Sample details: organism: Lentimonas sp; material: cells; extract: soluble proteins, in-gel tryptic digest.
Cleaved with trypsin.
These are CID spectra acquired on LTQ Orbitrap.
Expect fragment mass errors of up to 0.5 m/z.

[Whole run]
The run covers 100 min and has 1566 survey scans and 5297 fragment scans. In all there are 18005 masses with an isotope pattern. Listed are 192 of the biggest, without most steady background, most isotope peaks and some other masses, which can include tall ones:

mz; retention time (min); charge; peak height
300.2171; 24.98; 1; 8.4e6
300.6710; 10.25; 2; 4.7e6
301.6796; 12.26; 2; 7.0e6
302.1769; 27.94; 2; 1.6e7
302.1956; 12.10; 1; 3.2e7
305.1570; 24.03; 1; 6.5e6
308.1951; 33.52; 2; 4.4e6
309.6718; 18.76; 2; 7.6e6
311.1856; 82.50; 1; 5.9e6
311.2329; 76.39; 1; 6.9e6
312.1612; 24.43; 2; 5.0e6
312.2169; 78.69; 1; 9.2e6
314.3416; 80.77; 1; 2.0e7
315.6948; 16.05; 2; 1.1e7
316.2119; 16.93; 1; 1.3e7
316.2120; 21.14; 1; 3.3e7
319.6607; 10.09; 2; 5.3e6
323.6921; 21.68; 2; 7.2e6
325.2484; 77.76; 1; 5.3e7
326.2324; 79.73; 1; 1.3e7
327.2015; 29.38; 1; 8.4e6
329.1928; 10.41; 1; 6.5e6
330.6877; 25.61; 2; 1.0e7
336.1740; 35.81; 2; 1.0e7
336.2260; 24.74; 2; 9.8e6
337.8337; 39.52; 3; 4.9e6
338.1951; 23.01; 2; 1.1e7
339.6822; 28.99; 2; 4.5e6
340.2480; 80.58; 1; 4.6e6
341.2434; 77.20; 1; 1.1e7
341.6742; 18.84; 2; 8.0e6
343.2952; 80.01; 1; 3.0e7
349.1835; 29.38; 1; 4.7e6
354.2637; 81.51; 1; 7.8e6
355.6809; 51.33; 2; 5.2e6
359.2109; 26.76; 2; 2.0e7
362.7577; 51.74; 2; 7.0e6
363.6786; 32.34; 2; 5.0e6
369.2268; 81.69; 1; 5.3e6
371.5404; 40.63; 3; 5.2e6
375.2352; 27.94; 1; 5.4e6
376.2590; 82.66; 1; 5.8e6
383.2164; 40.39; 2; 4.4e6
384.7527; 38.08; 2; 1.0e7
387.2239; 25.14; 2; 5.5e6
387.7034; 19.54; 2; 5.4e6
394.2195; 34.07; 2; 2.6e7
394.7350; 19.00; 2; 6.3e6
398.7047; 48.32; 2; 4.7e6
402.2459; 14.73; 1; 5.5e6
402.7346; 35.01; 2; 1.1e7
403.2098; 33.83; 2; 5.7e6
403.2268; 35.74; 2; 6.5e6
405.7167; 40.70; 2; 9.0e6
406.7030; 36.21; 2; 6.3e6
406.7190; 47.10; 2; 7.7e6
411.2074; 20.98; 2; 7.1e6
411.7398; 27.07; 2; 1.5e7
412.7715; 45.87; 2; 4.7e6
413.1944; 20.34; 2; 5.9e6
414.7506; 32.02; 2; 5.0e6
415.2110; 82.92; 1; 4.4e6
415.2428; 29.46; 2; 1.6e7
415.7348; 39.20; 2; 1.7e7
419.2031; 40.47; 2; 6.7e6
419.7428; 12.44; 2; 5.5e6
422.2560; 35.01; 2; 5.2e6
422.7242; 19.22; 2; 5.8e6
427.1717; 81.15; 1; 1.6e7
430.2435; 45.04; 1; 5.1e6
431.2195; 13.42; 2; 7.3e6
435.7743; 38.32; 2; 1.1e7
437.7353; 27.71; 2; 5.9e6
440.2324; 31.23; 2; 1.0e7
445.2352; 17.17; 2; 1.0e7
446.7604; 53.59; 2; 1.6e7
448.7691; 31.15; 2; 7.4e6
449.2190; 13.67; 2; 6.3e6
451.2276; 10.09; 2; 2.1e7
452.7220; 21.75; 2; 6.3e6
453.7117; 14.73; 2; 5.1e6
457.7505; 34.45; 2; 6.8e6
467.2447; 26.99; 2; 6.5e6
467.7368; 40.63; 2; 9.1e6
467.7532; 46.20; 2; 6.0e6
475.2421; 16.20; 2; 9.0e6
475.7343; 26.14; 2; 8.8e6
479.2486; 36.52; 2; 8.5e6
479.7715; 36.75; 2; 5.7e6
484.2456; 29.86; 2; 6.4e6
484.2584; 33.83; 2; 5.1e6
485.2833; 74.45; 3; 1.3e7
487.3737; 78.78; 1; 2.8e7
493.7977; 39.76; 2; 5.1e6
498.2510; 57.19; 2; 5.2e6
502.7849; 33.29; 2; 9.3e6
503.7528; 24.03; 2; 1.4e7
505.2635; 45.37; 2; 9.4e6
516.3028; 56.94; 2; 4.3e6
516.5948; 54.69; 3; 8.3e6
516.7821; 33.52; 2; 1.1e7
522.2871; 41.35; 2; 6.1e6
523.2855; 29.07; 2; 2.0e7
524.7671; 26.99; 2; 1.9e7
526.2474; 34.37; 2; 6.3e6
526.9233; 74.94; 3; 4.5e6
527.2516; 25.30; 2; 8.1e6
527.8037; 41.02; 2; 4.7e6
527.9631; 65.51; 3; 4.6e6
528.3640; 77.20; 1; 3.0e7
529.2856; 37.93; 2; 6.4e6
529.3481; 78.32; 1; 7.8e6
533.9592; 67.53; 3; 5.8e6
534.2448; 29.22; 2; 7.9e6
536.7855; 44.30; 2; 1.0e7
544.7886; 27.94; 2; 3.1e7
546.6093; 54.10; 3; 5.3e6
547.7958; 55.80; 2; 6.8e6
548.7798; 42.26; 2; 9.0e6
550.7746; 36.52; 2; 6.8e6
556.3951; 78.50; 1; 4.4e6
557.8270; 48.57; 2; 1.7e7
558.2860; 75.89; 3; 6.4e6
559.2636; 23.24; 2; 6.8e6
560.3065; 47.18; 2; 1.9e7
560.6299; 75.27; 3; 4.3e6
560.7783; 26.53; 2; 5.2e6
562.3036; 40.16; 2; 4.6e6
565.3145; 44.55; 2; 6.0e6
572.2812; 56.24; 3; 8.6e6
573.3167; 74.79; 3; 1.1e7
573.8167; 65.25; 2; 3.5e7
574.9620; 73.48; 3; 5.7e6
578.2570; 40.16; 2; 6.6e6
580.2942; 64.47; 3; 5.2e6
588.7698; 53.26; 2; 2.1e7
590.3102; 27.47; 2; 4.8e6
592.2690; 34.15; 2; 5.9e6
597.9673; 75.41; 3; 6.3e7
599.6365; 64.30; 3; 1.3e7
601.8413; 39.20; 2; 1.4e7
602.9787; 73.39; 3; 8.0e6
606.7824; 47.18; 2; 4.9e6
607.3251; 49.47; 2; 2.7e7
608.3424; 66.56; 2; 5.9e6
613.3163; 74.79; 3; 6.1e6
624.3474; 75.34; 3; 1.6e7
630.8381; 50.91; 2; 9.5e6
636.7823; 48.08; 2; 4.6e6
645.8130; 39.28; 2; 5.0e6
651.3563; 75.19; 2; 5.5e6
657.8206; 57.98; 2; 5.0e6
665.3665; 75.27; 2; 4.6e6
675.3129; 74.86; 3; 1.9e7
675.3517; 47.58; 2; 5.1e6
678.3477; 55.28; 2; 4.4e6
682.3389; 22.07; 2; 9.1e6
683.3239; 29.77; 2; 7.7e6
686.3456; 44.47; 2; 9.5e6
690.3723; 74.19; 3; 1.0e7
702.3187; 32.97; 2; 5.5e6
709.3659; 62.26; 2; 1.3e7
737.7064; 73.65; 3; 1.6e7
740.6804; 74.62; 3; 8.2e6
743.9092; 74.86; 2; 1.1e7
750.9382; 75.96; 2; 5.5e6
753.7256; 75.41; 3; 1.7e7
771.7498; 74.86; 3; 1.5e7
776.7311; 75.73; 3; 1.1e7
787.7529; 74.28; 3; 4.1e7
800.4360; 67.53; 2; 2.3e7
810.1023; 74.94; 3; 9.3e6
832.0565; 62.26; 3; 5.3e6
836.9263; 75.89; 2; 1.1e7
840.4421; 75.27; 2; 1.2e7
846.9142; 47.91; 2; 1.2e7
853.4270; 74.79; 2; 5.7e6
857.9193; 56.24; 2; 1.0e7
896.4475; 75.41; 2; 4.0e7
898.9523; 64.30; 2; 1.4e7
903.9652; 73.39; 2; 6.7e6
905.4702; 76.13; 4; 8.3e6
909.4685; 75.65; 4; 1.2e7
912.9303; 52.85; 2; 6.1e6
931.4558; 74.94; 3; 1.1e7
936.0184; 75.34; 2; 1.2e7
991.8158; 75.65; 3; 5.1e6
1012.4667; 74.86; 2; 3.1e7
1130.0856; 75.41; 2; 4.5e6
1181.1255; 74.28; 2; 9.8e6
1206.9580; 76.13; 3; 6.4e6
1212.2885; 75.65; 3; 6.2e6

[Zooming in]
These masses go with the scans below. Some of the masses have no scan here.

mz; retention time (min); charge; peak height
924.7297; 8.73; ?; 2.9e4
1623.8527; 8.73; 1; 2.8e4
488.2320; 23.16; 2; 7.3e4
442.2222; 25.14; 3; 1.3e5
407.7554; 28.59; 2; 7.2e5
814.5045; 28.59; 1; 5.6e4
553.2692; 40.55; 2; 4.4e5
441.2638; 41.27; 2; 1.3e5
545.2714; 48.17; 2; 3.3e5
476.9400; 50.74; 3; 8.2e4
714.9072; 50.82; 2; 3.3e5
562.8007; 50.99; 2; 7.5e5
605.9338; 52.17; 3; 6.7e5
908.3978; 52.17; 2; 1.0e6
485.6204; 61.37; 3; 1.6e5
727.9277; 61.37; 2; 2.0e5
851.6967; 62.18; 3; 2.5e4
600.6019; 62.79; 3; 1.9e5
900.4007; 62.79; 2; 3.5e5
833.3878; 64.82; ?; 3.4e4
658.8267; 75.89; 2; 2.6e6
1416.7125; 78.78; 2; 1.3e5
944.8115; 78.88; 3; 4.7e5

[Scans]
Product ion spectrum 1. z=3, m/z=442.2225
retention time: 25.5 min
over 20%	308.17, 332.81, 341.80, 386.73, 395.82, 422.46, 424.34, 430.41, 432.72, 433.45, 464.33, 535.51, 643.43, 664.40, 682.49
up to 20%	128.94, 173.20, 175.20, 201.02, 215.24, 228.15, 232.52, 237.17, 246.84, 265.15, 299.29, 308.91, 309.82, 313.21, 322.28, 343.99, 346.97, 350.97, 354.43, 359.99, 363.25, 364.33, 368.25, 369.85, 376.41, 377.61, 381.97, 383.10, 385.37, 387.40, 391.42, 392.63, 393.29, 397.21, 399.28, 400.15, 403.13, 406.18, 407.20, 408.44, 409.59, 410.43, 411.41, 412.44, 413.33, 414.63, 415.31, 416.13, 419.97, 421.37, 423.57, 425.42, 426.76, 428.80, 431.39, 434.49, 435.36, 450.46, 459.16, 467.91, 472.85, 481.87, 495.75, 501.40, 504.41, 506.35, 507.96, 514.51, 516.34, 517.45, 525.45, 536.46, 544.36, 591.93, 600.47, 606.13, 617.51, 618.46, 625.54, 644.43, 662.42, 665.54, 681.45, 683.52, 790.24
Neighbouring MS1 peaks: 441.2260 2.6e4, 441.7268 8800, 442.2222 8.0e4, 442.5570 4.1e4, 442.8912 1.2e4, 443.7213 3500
Fragment matches: 175.20 -> y1 +R, 363.25 -> y3 +ST, 464.33 -> y4 +T, 535.51 -> y5 +A, 682.49 -> y6 +M[+15.9949], 341.80 -> y6 2+, 544.36 -> b6, 643.43 -> b7 +V, 322.28 -> b7 2+, 395.82 -> b8 2+ +M[+15.9949], 481.87 -> b10 2+ +AT, 664.40 -> y6-H2O, 618.46 -> y12-H2O 2+, 313.21 -> b7-H2O 2+, 386.73 -> b8-H2O 2+, 422.46 -> b9-H2O 2+, 364.33 -> y3 isotope, 536.46 -> y5 isotope, 644.43 -> b7 isotope, 665.54 -> y6-H2O isotope, 683.52 -> y6 isotope
Best candidate: AAKGDTVM[+15.9949]ATSTR
Conf.: 99%
Also possible: none in contention

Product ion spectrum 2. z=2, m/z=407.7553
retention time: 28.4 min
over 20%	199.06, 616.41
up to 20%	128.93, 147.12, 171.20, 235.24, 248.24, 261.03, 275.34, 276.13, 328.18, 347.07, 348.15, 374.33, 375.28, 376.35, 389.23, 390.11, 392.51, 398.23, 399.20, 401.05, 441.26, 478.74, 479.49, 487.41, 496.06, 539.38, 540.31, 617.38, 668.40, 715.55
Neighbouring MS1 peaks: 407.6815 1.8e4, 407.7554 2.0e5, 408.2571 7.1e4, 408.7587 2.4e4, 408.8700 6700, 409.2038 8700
Fragment matches: 147.12 -> y1 +K, 275.34 -> y2 +Q, 374.33 -> y3 +V, 487.41 -> y4 +L, 616.41 -> y5 +E, 715.55 -> y6 +V, 199.06 -> b2 +VV, 328.18 -> b3 +E, 441.26 -> b4 +L, 668.40 -> b6 +VQ, 171.20 -> a2, 617.38 -> y5 isotope
Best candidate: VVELVQK
Conf.: 95%
Also possible: none in contention

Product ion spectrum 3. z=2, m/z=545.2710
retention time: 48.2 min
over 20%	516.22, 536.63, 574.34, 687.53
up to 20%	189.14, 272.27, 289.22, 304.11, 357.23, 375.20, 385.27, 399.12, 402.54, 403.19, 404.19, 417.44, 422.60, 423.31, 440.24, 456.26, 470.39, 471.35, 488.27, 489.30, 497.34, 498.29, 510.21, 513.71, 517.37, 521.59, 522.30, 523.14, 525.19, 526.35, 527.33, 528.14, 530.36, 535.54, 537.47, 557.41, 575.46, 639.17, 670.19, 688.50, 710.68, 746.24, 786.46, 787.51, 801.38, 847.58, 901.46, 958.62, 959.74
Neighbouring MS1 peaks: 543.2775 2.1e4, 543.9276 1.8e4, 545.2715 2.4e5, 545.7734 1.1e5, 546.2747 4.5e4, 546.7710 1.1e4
Fragment matches: 289.22 -> y2 +NR, 402.54 -> y3 +L, 574.34 -> y5 +GD, 687.53 -> y6 +I, 786.46 -> y7 +V, 901.46 -> y8 +D, 958.62 -> y9 +G, 304.11 -> b3 +MGD, 403.19 -> b4 +V, 516.22 -> b5 +I, 272.27 -> y2-NH3, 498.29 -> b5-H2O, 375.20 -> a4, 488.27 -> a5, 536.63 -> precursor-H2O 2+, 404.19 -> b4 isotope, 575.46 -> y5 isotope, 688.50 -> y6 isotope, 787.51 -> y7 isotope, 959.74 -> y9 isotope
Best candidate: MGDVIGDLNR
Conf.: 99%
Also possible: none in contention

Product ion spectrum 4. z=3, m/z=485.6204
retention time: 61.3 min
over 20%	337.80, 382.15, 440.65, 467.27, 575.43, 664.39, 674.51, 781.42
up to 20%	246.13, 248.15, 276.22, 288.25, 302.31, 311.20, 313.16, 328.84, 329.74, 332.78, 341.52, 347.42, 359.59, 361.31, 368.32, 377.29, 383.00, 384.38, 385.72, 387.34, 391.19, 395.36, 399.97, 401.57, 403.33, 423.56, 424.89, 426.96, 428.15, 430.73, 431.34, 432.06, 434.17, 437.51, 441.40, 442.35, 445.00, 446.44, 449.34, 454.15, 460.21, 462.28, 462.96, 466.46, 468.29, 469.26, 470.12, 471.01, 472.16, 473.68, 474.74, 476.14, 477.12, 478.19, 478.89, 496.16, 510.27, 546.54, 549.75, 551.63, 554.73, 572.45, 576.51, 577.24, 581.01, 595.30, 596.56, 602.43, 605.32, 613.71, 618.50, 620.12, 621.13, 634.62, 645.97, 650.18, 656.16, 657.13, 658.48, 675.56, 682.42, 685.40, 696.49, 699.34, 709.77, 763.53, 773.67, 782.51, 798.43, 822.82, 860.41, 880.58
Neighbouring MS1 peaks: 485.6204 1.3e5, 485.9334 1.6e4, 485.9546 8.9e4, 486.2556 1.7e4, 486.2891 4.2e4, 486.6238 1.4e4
Fragment matches: 575.43 -> y5, 674.51 -> y6 +V, 337.80 -> y6 2+, 773.67 -> y7 +V, 387.34 -> y7 2+, 430.73 -> y8 2+ +S, 395.36 -> b4, 595.30 -> b6 +TV, 682.42 -> b7 +S, 781.42 -> b8 +V, 391.19 -> b8 2+, 880.58 -> b9 +V, 440.65 -> b9 2+, 554.73 -> b11 2+ +DL, 605.32 -> b12 2+ +T, 382.15 -> b8-H2O 2+, 645.97 -> b13-H2O 2+, 576.51 -> y5 isotope, 675.56 -> y6 isotope, 782.51 -> b8 isotope
Best candidate: VPTPTVSVVDLTVK
Conf.: 99%
Also possible: none in contention

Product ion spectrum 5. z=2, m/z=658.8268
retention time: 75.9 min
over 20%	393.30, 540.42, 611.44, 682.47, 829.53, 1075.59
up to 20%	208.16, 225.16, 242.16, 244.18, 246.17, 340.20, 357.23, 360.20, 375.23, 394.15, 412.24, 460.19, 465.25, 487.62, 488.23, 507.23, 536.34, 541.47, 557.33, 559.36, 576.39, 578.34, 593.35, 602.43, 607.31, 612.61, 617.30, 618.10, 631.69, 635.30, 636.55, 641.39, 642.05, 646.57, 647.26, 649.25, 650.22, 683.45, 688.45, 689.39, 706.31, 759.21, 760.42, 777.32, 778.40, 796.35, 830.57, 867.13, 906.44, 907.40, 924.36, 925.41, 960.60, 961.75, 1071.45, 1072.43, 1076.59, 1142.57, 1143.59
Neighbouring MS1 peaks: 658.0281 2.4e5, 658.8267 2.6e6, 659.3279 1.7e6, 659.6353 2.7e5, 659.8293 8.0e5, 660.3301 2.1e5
Fragment matches: none made
Best candidate: unknown

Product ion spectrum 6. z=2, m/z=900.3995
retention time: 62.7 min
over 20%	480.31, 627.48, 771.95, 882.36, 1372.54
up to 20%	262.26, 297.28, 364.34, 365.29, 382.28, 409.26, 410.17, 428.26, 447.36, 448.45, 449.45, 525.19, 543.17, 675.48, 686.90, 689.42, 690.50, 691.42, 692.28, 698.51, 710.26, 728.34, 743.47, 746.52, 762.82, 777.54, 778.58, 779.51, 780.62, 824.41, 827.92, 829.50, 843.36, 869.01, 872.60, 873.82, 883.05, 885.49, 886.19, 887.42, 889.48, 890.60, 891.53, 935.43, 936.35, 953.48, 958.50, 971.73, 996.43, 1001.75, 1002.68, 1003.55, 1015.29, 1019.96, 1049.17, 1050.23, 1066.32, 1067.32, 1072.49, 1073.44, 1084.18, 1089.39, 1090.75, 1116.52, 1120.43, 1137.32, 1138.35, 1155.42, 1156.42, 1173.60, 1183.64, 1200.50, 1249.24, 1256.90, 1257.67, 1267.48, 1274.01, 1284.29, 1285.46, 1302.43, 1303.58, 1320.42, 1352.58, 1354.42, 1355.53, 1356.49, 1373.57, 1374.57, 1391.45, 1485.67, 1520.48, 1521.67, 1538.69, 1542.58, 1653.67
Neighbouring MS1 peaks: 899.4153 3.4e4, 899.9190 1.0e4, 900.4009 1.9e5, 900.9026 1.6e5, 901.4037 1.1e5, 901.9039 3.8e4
Fragment matches: 262.26 -> y2 +DK, 409.26 -> y3 +F, 480.31 -> y4 +A, 627.48 -> y5 +F, 698.51 -> y6 +A, 829.50 -> y7 +M, 958.50 -> y8 +E, 1072.49 -> y9 +N, 1200.50 -> y10 +Q, 1257.67 -> y11 +G, 1372.54 -> y12 +N[+0.9840], 686.90 -> y12 2+, 1485.67 -> y13 +I, 743.47 -> y13 2+, 1542.58 -> y14 +G, 771.95 -> y14 2+, 1173.60 -> b11, 1320.42 -> b12 +F, 1391.45 -> b13 +A, 1538.69 -> b14 +F, 1653.67 -> b15 +D, 1355.53 -> y12-NH3, 297.28 -> b3-H2O, 525.19 -> b5-H2O, 710.26 -> b7-H2O, 824.41 -> b8-H2O, 953.48 -> b9-H2O, 1155.42 -> b11-H2O, 1302.43 -> b12-H2O, 1073.44 -> y9 isotope, 1356.49 -> y12-NH3 isotope
Best candidate: EQGIN[+0.9840]GQNEMAFAFDK
Conf.: 99%
Also possible: none in contention

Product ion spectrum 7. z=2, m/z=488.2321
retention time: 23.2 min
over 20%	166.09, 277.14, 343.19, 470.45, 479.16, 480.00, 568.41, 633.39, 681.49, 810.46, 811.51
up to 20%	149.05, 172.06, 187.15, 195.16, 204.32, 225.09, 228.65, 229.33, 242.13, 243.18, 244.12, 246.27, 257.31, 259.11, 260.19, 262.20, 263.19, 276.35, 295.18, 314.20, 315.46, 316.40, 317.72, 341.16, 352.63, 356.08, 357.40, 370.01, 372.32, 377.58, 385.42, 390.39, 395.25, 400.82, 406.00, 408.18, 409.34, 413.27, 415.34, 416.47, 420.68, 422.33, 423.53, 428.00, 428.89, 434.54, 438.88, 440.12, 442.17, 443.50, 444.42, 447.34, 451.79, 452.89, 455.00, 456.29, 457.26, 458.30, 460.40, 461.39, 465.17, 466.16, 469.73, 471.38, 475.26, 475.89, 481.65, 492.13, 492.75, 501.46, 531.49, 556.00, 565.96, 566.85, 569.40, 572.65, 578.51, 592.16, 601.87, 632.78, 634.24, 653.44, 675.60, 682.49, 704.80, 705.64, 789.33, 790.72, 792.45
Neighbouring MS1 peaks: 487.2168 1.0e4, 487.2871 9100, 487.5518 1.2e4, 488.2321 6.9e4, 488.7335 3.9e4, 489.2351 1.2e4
Fragment matches: 166.09 -> y1 +M[+15.9949], 295.18 -> y2 +E, 408.18 -> y3 +L, 633.39 -> y5 +PQ, 395.25 -> y6 2+ +R, 187.15 -> b2 +AD, 343.19 -> b3 +R, 568.41 -> b5 +PQ, 681.49 -> b6 +L, 810.46 -> b7 +E, 406.00 -> b7 2+, 277.14 -> y2-H2O, 422.33 -> b4-H2O, 792.45 -> b7-H2O, 479.16 -> precursor-H2O 2+, 409.34 -> y3 isotope, 569.40 -> b5 isotope, 634.24 -> y5 isotope, 682.49 -> b6 isotope, 811.51 -> b7 isotope
Best candidate: ADRPQLEM[+15.9949]
Conf.: 99%
Also possible: none in contention

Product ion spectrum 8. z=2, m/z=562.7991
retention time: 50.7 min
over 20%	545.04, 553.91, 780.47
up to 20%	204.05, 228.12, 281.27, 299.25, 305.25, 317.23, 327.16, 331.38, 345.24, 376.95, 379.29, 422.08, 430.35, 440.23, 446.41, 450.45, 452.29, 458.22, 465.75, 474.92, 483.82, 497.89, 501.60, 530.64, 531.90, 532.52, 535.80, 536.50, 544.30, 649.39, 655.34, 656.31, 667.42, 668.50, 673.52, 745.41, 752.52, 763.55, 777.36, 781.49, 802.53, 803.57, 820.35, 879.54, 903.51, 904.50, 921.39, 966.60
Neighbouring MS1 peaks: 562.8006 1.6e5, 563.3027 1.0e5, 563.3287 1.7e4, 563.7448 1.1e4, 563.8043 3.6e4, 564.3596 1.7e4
Fragment matches: 204.05 -> y2 +GK, 305.25 -> y3 +T, 452.29 -> y4 +F, 667.42 -> y6 +NT, 780.47 -> y7 +L, 879.54 -> y8 +V, 966.60 -> y9 +S, 483.82 -> y9 2+, 345.24 -> b4, 458.22 -> b5 +L, 820.35 -> b8 +NTF, 921.39 -> b9 +T, 474.92 -> y9-H2O 2+, 327.16 -> b4-H2O, 803.57 -> b8-NH3, 544.30 -> a6, 553.91 -> precursor-H2O 2+, 668.50 -> y6 isotope, 781.49 -> y7 isotope
Best candidate: GTSVLNTFTGK
Conf.: 99%
Also possible: none in contention

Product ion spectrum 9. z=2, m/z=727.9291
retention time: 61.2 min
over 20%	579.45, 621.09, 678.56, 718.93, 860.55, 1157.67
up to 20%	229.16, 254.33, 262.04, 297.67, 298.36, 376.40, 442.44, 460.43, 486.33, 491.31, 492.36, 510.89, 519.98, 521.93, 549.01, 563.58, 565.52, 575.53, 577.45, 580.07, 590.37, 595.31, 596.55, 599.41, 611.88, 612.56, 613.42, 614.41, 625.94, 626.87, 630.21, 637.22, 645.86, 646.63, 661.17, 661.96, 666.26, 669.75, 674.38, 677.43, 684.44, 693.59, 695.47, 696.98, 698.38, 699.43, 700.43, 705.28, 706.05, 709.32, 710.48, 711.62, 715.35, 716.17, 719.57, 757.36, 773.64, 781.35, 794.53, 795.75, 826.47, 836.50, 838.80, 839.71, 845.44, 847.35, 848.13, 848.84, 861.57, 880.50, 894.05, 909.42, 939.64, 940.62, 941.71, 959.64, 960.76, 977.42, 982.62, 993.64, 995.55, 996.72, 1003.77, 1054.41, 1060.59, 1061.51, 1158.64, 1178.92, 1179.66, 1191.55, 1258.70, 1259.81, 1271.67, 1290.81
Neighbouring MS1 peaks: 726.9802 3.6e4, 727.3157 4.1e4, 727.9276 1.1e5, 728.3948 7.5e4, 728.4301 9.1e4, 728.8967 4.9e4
Same neutral mass as scan 4, at another charge and at about the same time. Recurring here: that scan's b6, b9 and y6.
Fragment matches: 460.43 -> y4, 674.38 -> y6 +VD, 860.55 -> y8 +SV, 959.64 -> y9 +V, 1060.59 -> y10 +T, 1157.67 -> y11 +P, 579.45 -> y11 2+, 1258.70 -> y12 +T, 630.21 -> y12 2+, 678.56 -> y13 2+ +P, 595.31 -> b6, 880.50 -> b9 +SVV, 995.55 -> b10 +D, 229.16 -> y2-NH3, 621.09 -> y12-H2O 2+, 577.45 -> b6-H2O, 1290.81 -> b13-H2O, 718.93 -> precursor-H2O 2+, 861.57 -> y8 isotope, 960.76 -> y9 isotope, 996.72 -> b10 isotope, 1061.51 -> y10 isotope, 1158.64 -> y11 isotope, 1259.81 -> y12 isotope
Best candidate: VPTPTVSVVDLTVK
Conf.: 99%
Also possible: none in contention

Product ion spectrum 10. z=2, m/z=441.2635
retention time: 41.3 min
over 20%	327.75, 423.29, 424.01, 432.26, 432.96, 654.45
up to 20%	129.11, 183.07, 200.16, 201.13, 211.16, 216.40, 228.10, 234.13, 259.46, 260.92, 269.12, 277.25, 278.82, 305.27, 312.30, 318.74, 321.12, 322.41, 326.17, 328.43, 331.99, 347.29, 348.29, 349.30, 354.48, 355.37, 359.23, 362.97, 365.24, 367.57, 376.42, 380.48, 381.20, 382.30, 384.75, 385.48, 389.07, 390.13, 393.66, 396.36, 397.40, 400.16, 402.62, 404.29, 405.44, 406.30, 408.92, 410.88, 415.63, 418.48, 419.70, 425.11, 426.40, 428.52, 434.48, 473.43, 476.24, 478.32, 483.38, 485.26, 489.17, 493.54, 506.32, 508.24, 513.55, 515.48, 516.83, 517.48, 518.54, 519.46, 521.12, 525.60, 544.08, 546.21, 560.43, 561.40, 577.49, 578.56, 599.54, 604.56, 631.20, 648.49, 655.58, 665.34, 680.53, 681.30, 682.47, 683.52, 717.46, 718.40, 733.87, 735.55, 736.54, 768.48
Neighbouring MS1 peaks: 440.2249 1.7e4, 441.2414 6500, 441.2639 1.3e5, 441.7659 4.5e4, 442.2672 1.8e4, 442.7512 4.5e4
Fragment matches: 234.13 -> y2 +SK, 305.27 -> y3 +A, 404.29 -> y4 +V, 517.48 -> y5 +L, 654.45 -> y6 +H, 327.75 -> y6 2+, 768.48 -> y7 +N, 384.75 -> y7 2+, 365.24 -> b3 +LNH, 478.32 -> b4 +L, 577.49 -> b5 +V, 648.49 -> b6 +A, 735.55 -> b7 +S, 211.16 -> b2-NH3, 347.29 -> b3-H2O, 200.16 -> a2, 432.26 -> precursor-H2O 2+, 405.44 -> y4 isotope, 518.54 -> y5 isotope, 578.56 -> b5 isotope, 655.58 -> y6 isotope, 736.54 -> b7 isotope
Best candidate: LNHLVASK
Conf.: 99%
Also possible: none in contention

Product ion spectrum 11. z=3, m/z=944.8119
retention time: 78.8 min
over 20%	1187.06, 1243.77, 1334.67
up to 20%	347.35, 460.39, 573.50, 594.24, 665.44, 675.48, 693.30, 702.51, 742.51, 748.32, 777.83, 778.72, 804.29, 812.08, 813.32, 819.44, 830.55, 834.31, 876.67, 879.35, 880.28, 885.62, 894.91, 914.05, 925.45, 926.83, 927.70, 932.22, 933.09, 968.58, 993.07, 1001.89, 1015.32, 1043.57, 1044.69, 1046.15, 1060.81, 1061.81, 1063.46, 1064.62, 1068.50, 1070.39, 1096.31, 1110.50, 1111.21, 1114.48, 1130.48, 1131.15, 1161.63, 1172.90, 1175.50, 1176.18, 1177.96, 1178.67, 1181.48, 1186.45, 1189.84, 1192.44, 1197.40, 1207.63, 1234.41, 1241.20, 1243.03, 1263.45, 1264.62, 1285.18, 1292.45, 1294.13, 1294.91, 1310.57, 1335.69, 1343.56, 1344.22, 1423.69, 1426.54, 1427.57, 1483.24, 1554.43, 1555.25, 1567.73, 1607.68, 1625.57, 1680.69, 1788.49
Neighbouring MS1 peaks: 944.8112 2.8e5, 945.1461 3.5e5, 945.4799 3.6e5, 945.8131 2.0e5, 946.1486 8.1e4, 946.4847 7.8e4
Fragment matches: 460.39 -> y4, 702.51 -> y6 +EL, 830.55 -> y7 +Q, 1044.69 -> y9 +TL, 1207.63 -> y10 +Y, 693.30 -> b6, 879.35 -> b7 +W, 1063.46 -> b9 +AL, 1192.44 -> b10 +E, 1263.45 -> b11 +A, 1426.54 -> b12 +Y, 777.83 -> b14 2+ +GA, 1625.57 -> b15 +A, 894.91 -> b16 2+ +Y, 1130.48 -> b20 2+, 1187.06 -> b21 2+ +L, 1243.77 -> b22 2+ +L, 1294.13 -> b23 2+ +T, 933.09 -> y17-H2O 2+, 968.58 -> y18-H2O 2+, 1061.81 -> y19-H2O 2+, 1111.21 -> y20-H2O 2+, 932.22 -> b8-H2O, 993.07 -> b18-H2O 2+, 1177.96 -> b21-H2O 2+, 1285.18 -> b23-H2O 2+, 347.35 -> y3 or b6 2+, 1343.56 -> b24 2+ or y24 2+, 880.28 -> b7 isotope, 1064.62 -> b9 isotope, 1264.62 -> b11 isotope, 1427.57 -> b12 isotope
Best candidate: FGEMEVWALEAYGAAYTLQELLTVK
Conf.: 95%
Also possible: none in contention

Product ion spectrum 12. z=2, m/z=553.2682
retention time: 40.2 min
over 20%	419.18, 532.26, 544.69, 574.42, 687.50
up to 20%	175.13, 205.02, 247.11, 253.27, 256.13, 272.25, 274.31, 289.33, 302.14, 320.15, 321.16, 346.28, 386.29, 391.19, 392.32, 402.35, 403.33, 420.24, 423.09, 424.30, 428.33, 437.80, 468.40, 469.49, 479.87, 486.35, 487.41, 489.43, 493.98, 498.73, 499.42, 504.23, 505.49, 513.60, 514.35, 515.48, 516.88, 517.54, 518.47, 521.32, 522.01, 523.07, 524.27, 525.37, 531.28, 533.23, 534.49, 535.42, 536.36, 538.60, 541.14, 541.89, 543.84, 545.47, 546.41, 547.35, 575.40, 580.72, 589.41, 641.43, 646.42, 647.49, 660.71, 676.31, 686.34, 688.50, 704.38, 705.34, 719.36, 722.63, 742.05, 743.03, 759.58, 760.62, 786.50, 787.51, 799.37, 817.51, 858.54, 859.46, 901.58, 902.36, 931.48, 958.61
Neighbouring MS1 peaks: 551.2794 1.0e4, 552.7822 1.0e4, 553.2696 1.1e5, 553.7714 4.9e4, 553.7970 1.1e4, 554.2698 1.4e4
Relative to scan 3, this peptide measures about 15.99 Da heavier. Recurring here: scan 3's y2, y3, y5, y6, y7 and y8. Shifted by that mass: scan 3's b3 to 320.15, b4 to 419.18, b5 to 532.26.
Fragment matches: 289.33 -> y2 +NR, 402.35 -> y3 +L, 574.42 -> y5 +GD, 687.50 -> y6 +I, 786.50 -> y7 +V, 901.58 -> y8 +D, 320.15 -> b3 +M[+15.9949]GD, 419.18 -> b4 +V, 532.26 -> b5 +I, 589.41 -> b6 +G, 704.38 -> b7 +D, 817.51 -> b8 +L, 931.48 -> b9 +N, 272.25 -> y2-NH3, 302.14 -> b3-H2O, 514.35 -> b5-H2O, 799.37 -> b8-H2O, 391.19 -> a4, 544.69 -> precursor-H2O 2+, 403.33 -> y3 isotope, 420.24 -> b4 isotope, 533.23 -> b5 isotope, 575.40 -> y5 isotope, 688.50 -> y6 isotope, 705.34 -> b7 isotope, 787.51 -> y7 isotope
Best candidate: M[+15.9949]GDVIGDLNR
Conf.: 99%
Also possible: none in contention

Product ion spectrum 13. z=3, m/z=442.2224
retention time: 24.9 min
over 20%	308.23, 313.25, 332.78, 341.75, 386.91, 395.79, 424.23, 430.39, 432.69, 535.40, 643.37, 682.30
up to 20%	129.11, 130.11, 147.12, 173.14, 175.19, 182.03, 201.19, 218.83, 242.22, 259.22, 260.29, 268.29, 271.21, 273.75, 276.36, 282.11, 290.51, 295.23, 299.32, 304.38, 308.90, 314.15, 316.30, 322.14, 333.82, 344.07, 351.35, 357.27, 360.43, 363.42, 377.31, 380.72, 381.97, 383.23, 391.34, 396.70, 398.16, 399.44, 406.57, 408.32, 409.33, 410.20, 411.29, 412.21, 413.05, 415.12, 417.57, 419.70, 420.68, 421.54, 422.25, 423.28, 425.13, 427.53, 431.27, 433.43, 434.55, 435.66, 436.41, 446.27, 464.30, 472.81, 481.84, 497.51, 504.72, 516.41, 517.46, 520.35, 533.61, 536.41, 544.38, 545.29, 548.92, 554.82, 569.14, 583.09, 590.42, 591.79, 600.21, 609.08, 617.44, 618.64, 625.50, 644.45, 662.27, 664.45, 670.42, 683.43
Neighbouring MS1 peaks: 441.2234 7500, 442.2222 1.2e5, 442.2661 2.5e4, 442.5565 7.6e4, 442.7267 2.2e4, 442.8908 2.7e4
Same precursor as scan 1. Recurring here: scan 1's b7 2+, b8 2+, y1, y3, y4, y5, y6 and y6 2+.
Fragment matches: 175.19 -> y1 +R, 363.42 -> y3 +ST, 464.30 -> y4 +T, 535.40 -> y5 +A, 682.30 -> y6 +M[+15.9949], 341.75 -> y6 2+, 271.21 -> b3 +AAK, 544.38 -> b6 +GDT, 643.37 -> b7 +V, 322.14 -> b7 2+, 395.79 -> b8 2+ +M[+15.9949], 313.25 -> b7-H2O 2+, 386.91 -> b8-H2O 2+, 422.25 -> b9-H2O 2+, 472.81 -> b10-H2O 2+, 536.41 -> y5 isotope, 545.29 -> b6 isotope, 644.45 -> b7 isotope, 683.43 -> y6 isotope
Best candidate: AAKGDTVM[+15.9949]ATSTR
Conf.: 99%
Also possible: none in contention

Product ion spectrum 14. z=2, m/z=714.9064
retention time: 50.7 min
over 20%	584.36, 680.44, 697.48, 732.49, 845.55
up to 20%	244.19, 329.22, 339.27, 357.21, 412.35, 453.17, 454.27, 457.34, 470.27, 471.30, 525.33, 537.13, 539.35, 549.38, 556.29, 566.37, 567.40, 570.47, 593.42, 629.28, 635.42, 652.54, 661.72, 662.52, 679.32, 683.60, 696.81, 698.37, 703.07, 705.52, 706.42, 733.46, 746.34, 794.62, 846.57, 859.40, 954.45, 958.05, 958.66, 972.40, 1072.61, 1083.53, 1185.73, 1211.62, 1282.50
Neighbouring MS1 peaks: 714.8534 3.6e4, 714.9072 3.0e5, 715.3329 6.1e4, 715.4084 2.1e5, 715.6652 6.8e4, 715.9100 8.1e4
Fragment matches: 635.42 -> y7, 732.49 -> y8 +P, 845.55 -> y9 +I, 958.66 -> y10 +I, 1072.61 -> y11 +N, 1185.73 -> y12 +L, 244.19 -> b3 +TAA, 357.21 -> b4 +L, 471.30 -> b5 +N, 584.36 -> b6 +I, 697.48 -> b7 +I, 339.27 -> b4-H2O, 453.17 -> b5-H2O, 454.27 -> b5-NH3, 566.37 -> b6-H2O, 567.40 -> b6-NH3, 679.32 -> b7-H2O, 680.44 -> b7-NH3, 698.37 -> b7 isotope, 733.46 -> y8 isotope, 846.57 -> y9 isotope
Best candidate: TAALNIIPSTTGAAK
Conf.: 99%
Also possible: none in contention

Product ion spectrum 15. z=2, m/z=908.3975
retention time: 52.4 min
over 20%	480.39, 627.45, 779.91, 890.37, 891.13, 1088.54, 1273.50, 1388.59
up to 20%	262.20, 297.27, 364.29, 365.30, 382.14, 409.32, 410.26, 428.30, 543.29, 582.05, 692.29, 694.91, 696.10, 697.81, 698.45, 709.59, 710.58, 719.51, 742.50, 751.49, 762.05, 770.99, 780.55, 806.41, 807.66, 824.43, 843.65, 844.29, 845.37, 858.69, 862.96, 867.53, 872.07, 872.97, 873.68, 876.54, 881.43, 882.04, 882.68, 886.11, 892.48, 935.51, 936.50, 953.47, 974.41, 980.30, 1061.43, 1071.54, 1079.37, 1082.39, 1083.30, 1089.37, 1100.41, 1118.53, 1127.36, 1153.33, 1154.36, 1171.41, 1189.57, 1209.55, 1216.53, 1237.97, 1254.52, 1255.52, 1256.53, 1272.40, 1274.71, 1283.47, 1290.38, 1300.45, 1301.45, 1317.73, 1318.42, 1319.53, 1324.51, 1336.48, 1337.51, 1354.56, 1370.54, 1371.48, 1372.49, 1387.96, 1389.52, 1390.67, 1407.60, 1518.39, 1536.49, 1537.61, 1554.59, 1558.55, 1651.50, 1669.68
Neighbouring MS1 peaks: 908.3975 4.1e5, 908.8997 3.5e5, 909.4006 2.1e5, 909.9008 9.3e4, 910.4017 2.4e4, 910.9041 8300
Relative to scan 6, this peptide measures about 16.00 Da heavier. Shared peaks include scan 6's y2, y3, y4, y5 and y6. Shifted by that mass: that scan's b12 to 1336.48, b13 to 1407.60, b14 to 1554.59, y7 to 845.37, y8 to 974.41.
Fragment matches: 262.20 -> y2 +DK, 409.32 -> y3 +F, 480.39 -> y4 +A, 627.45 -> y5 +F, 698.45 -> y6 +A, 845.37 -> y7 +M[+15.9949], 974.41 -> y8 +E, 1088.54 -> y9 +N, 1216.53 -> y10 +Q, 1273.50 -> y11 +G, 1388.59 -> y12 +N[+0.9840], 694.91 -> y12 2+, 751.49 -> y13 2+ +I, 1558.55 -> y14 +G, 779.91 -> y14 2+, 428.30 -> b4, 1118.53 -> b10, 1336.48 -> b12 +AF, 1407.60 -> b13 +A, 1554.59 -> b14 +F, 1370.54 -> y12-H2O, 1371.48 -> y12-NH3, 770.99 -> y14-H2O 2+, 297.27 -> b3-H2O, 824.43 -> b8-H2O, 953.47 -> b9-H2O, 1100.41 -> b10-H2O, 1171.41 -> b11-H2O, 1318.42 -> b12-H2O, 1089.37 -> y9 isotope, 1337.51 -> b12 isotope, 1372.49 -> y12-NH3 isotope, 1389.52 -> y12 isotope
Best candidate: EQGIN[+0.9840]GQNEM[+15.9949]AFAFDK
Conf.: 99%
Also possible: none in contention

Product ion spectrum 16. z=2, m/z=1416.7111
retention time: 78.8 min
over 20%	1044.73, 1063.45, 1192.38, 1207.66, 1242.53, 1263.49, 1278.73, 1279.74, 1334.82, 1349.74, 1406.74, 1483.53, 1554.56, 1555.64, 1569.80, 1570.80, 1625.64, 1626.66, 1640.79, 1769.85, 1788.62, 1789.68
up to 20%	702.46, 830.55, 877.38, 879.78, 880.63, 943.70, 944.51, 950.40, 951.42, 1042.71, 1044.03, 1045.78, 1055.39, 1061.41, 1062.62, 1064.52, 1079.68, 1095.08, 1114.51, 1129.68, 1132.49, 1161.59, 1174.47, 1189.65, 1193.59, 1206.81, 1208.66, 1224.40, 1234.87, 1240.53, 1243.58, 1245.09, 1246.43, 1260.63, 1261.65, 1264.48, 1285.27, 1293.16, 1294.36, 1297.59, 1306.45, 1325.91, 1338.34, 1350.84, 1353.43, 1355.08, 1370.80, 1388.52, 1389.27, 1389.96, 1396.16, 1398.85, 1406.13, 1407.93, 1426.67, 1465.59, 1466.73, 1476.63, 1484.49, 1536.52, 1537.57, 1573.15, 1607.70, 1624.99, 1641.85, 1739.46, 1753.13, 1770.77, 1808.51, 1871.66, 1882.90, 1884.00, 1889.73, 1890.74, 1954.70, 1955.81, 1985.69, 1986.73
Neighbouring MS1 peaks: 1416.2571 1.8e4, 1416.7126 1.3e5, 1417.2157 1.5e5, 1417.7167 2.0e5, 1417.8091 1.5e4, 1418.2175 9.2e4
The same neutral mass as scan 11, at another charge and at about the same time. The peaks in common include that scan's b10, b11, b12, b15, y6, y7, y9 and y10.
Fragment matches: 702.46 -> y6, 830.55 -> y7 +Q, 1044.73 -> y9 +TL, 1207.66 -> y10 +Y, 1278.73 -> y11 +A, 1349.74 -> y12 +A, 1406.74 -> y13 +G, 1569.80 -> y14 +Y, 1640.79 -> y15 +A, 1769.85 -> y16 +E, 1882.90 -> y17 +L, 950.40 -> b8, 1063.45 -> b9 +L, 1192.38 -> b10 +E, 1263.49 -> b11 +A, 1426.67 -> b12 +Y, 1483.53 -> b13 +G, 1554.56 -> b14 +A, 1625.64 -> b15 +A, 1788.62 -> b16 +Y, 1889.73 -> b17 +T, 1189.65 -> y10-H2O, 1260.63 -> y11-H2O, 1174.47 -> b10-H2O, 1465.59 -> b13-H2O, 1536.52 -> b14-H2O, 1607.70 -> b15-H2O, 1871.66 -> b17-H2O, 951.42 -> b8 isotope, 1045.78 -> y9 isotope, 1064.52 -> b9 isotope, 1208.66 -> y10 isotope, 1264.48 -> b11 isotope, 1279.74 -> y11 isotope, 1350.84 -> y12 isotope, 1466.73 -> b13-H2O isotope, 1484.49 -> b13 isotope, 1555.64 -> b14 isotope, 1570.80 -> y14 isotope, 1626.66 -> b15 isotope, 1641.85 -> y15 isotope, 1770.77 -> y16 isotope, 1789.68 -> b16 isotope, 1884.00 -> y17 isotope, 1890.74 -> b17 isotope
Best candidate: FGEMEVWALEAYGAAYTLQELLTVK
Conf.: 95%
Also possible: none in contention

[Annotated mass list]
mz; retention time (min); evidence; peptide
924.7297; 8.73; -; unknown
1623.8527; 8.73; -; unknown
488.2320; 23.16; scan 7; ADRPQLEM[+15.9949]
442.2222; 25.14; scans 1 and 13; AAKGDTVM[+15.9949]ATSTR
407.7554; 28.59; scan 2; VVELVQK
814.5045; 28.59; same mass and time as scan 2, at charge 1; VVELVQK
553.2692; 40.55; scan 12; M[+15.9949]GDVIGDLNR
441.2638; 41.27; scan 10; LNHLVASK
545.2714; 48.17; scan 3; MGDVIGDLNR
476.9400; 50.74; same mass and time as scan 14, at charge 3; TAALNIIPSTTGAAK
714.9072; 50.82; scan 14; TAALNIIPSTTGAAK
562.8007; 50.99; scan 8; GTSVLNTFTGK
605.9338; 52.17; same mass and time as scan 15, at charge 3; EQGIN[+0.9840]GQNEM[+15.9949]AFAFDK
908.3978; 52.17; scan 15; EQGIN[+0.9840]GQNEM[+15.9949]AFAFDK
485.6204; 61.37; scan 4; VPTPTVSVVDLTVK
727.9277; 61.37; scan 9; VPTPTVSVVDLTVK
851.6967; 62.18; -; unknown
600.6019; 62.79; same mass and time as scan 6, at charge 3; EQGIN[+0.9840]GQNEMAFAFDK
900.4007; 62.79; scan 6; EQGIN[+0.9840]GQNEMAFAFDK
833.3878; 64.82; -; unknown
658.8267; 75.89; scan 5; unknown
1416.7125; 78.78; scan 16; FGEMEVWALEAYGAAYTLQELLTVK
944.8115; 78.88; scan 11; FGEMEVWALEAYGAAYTLQELLTVK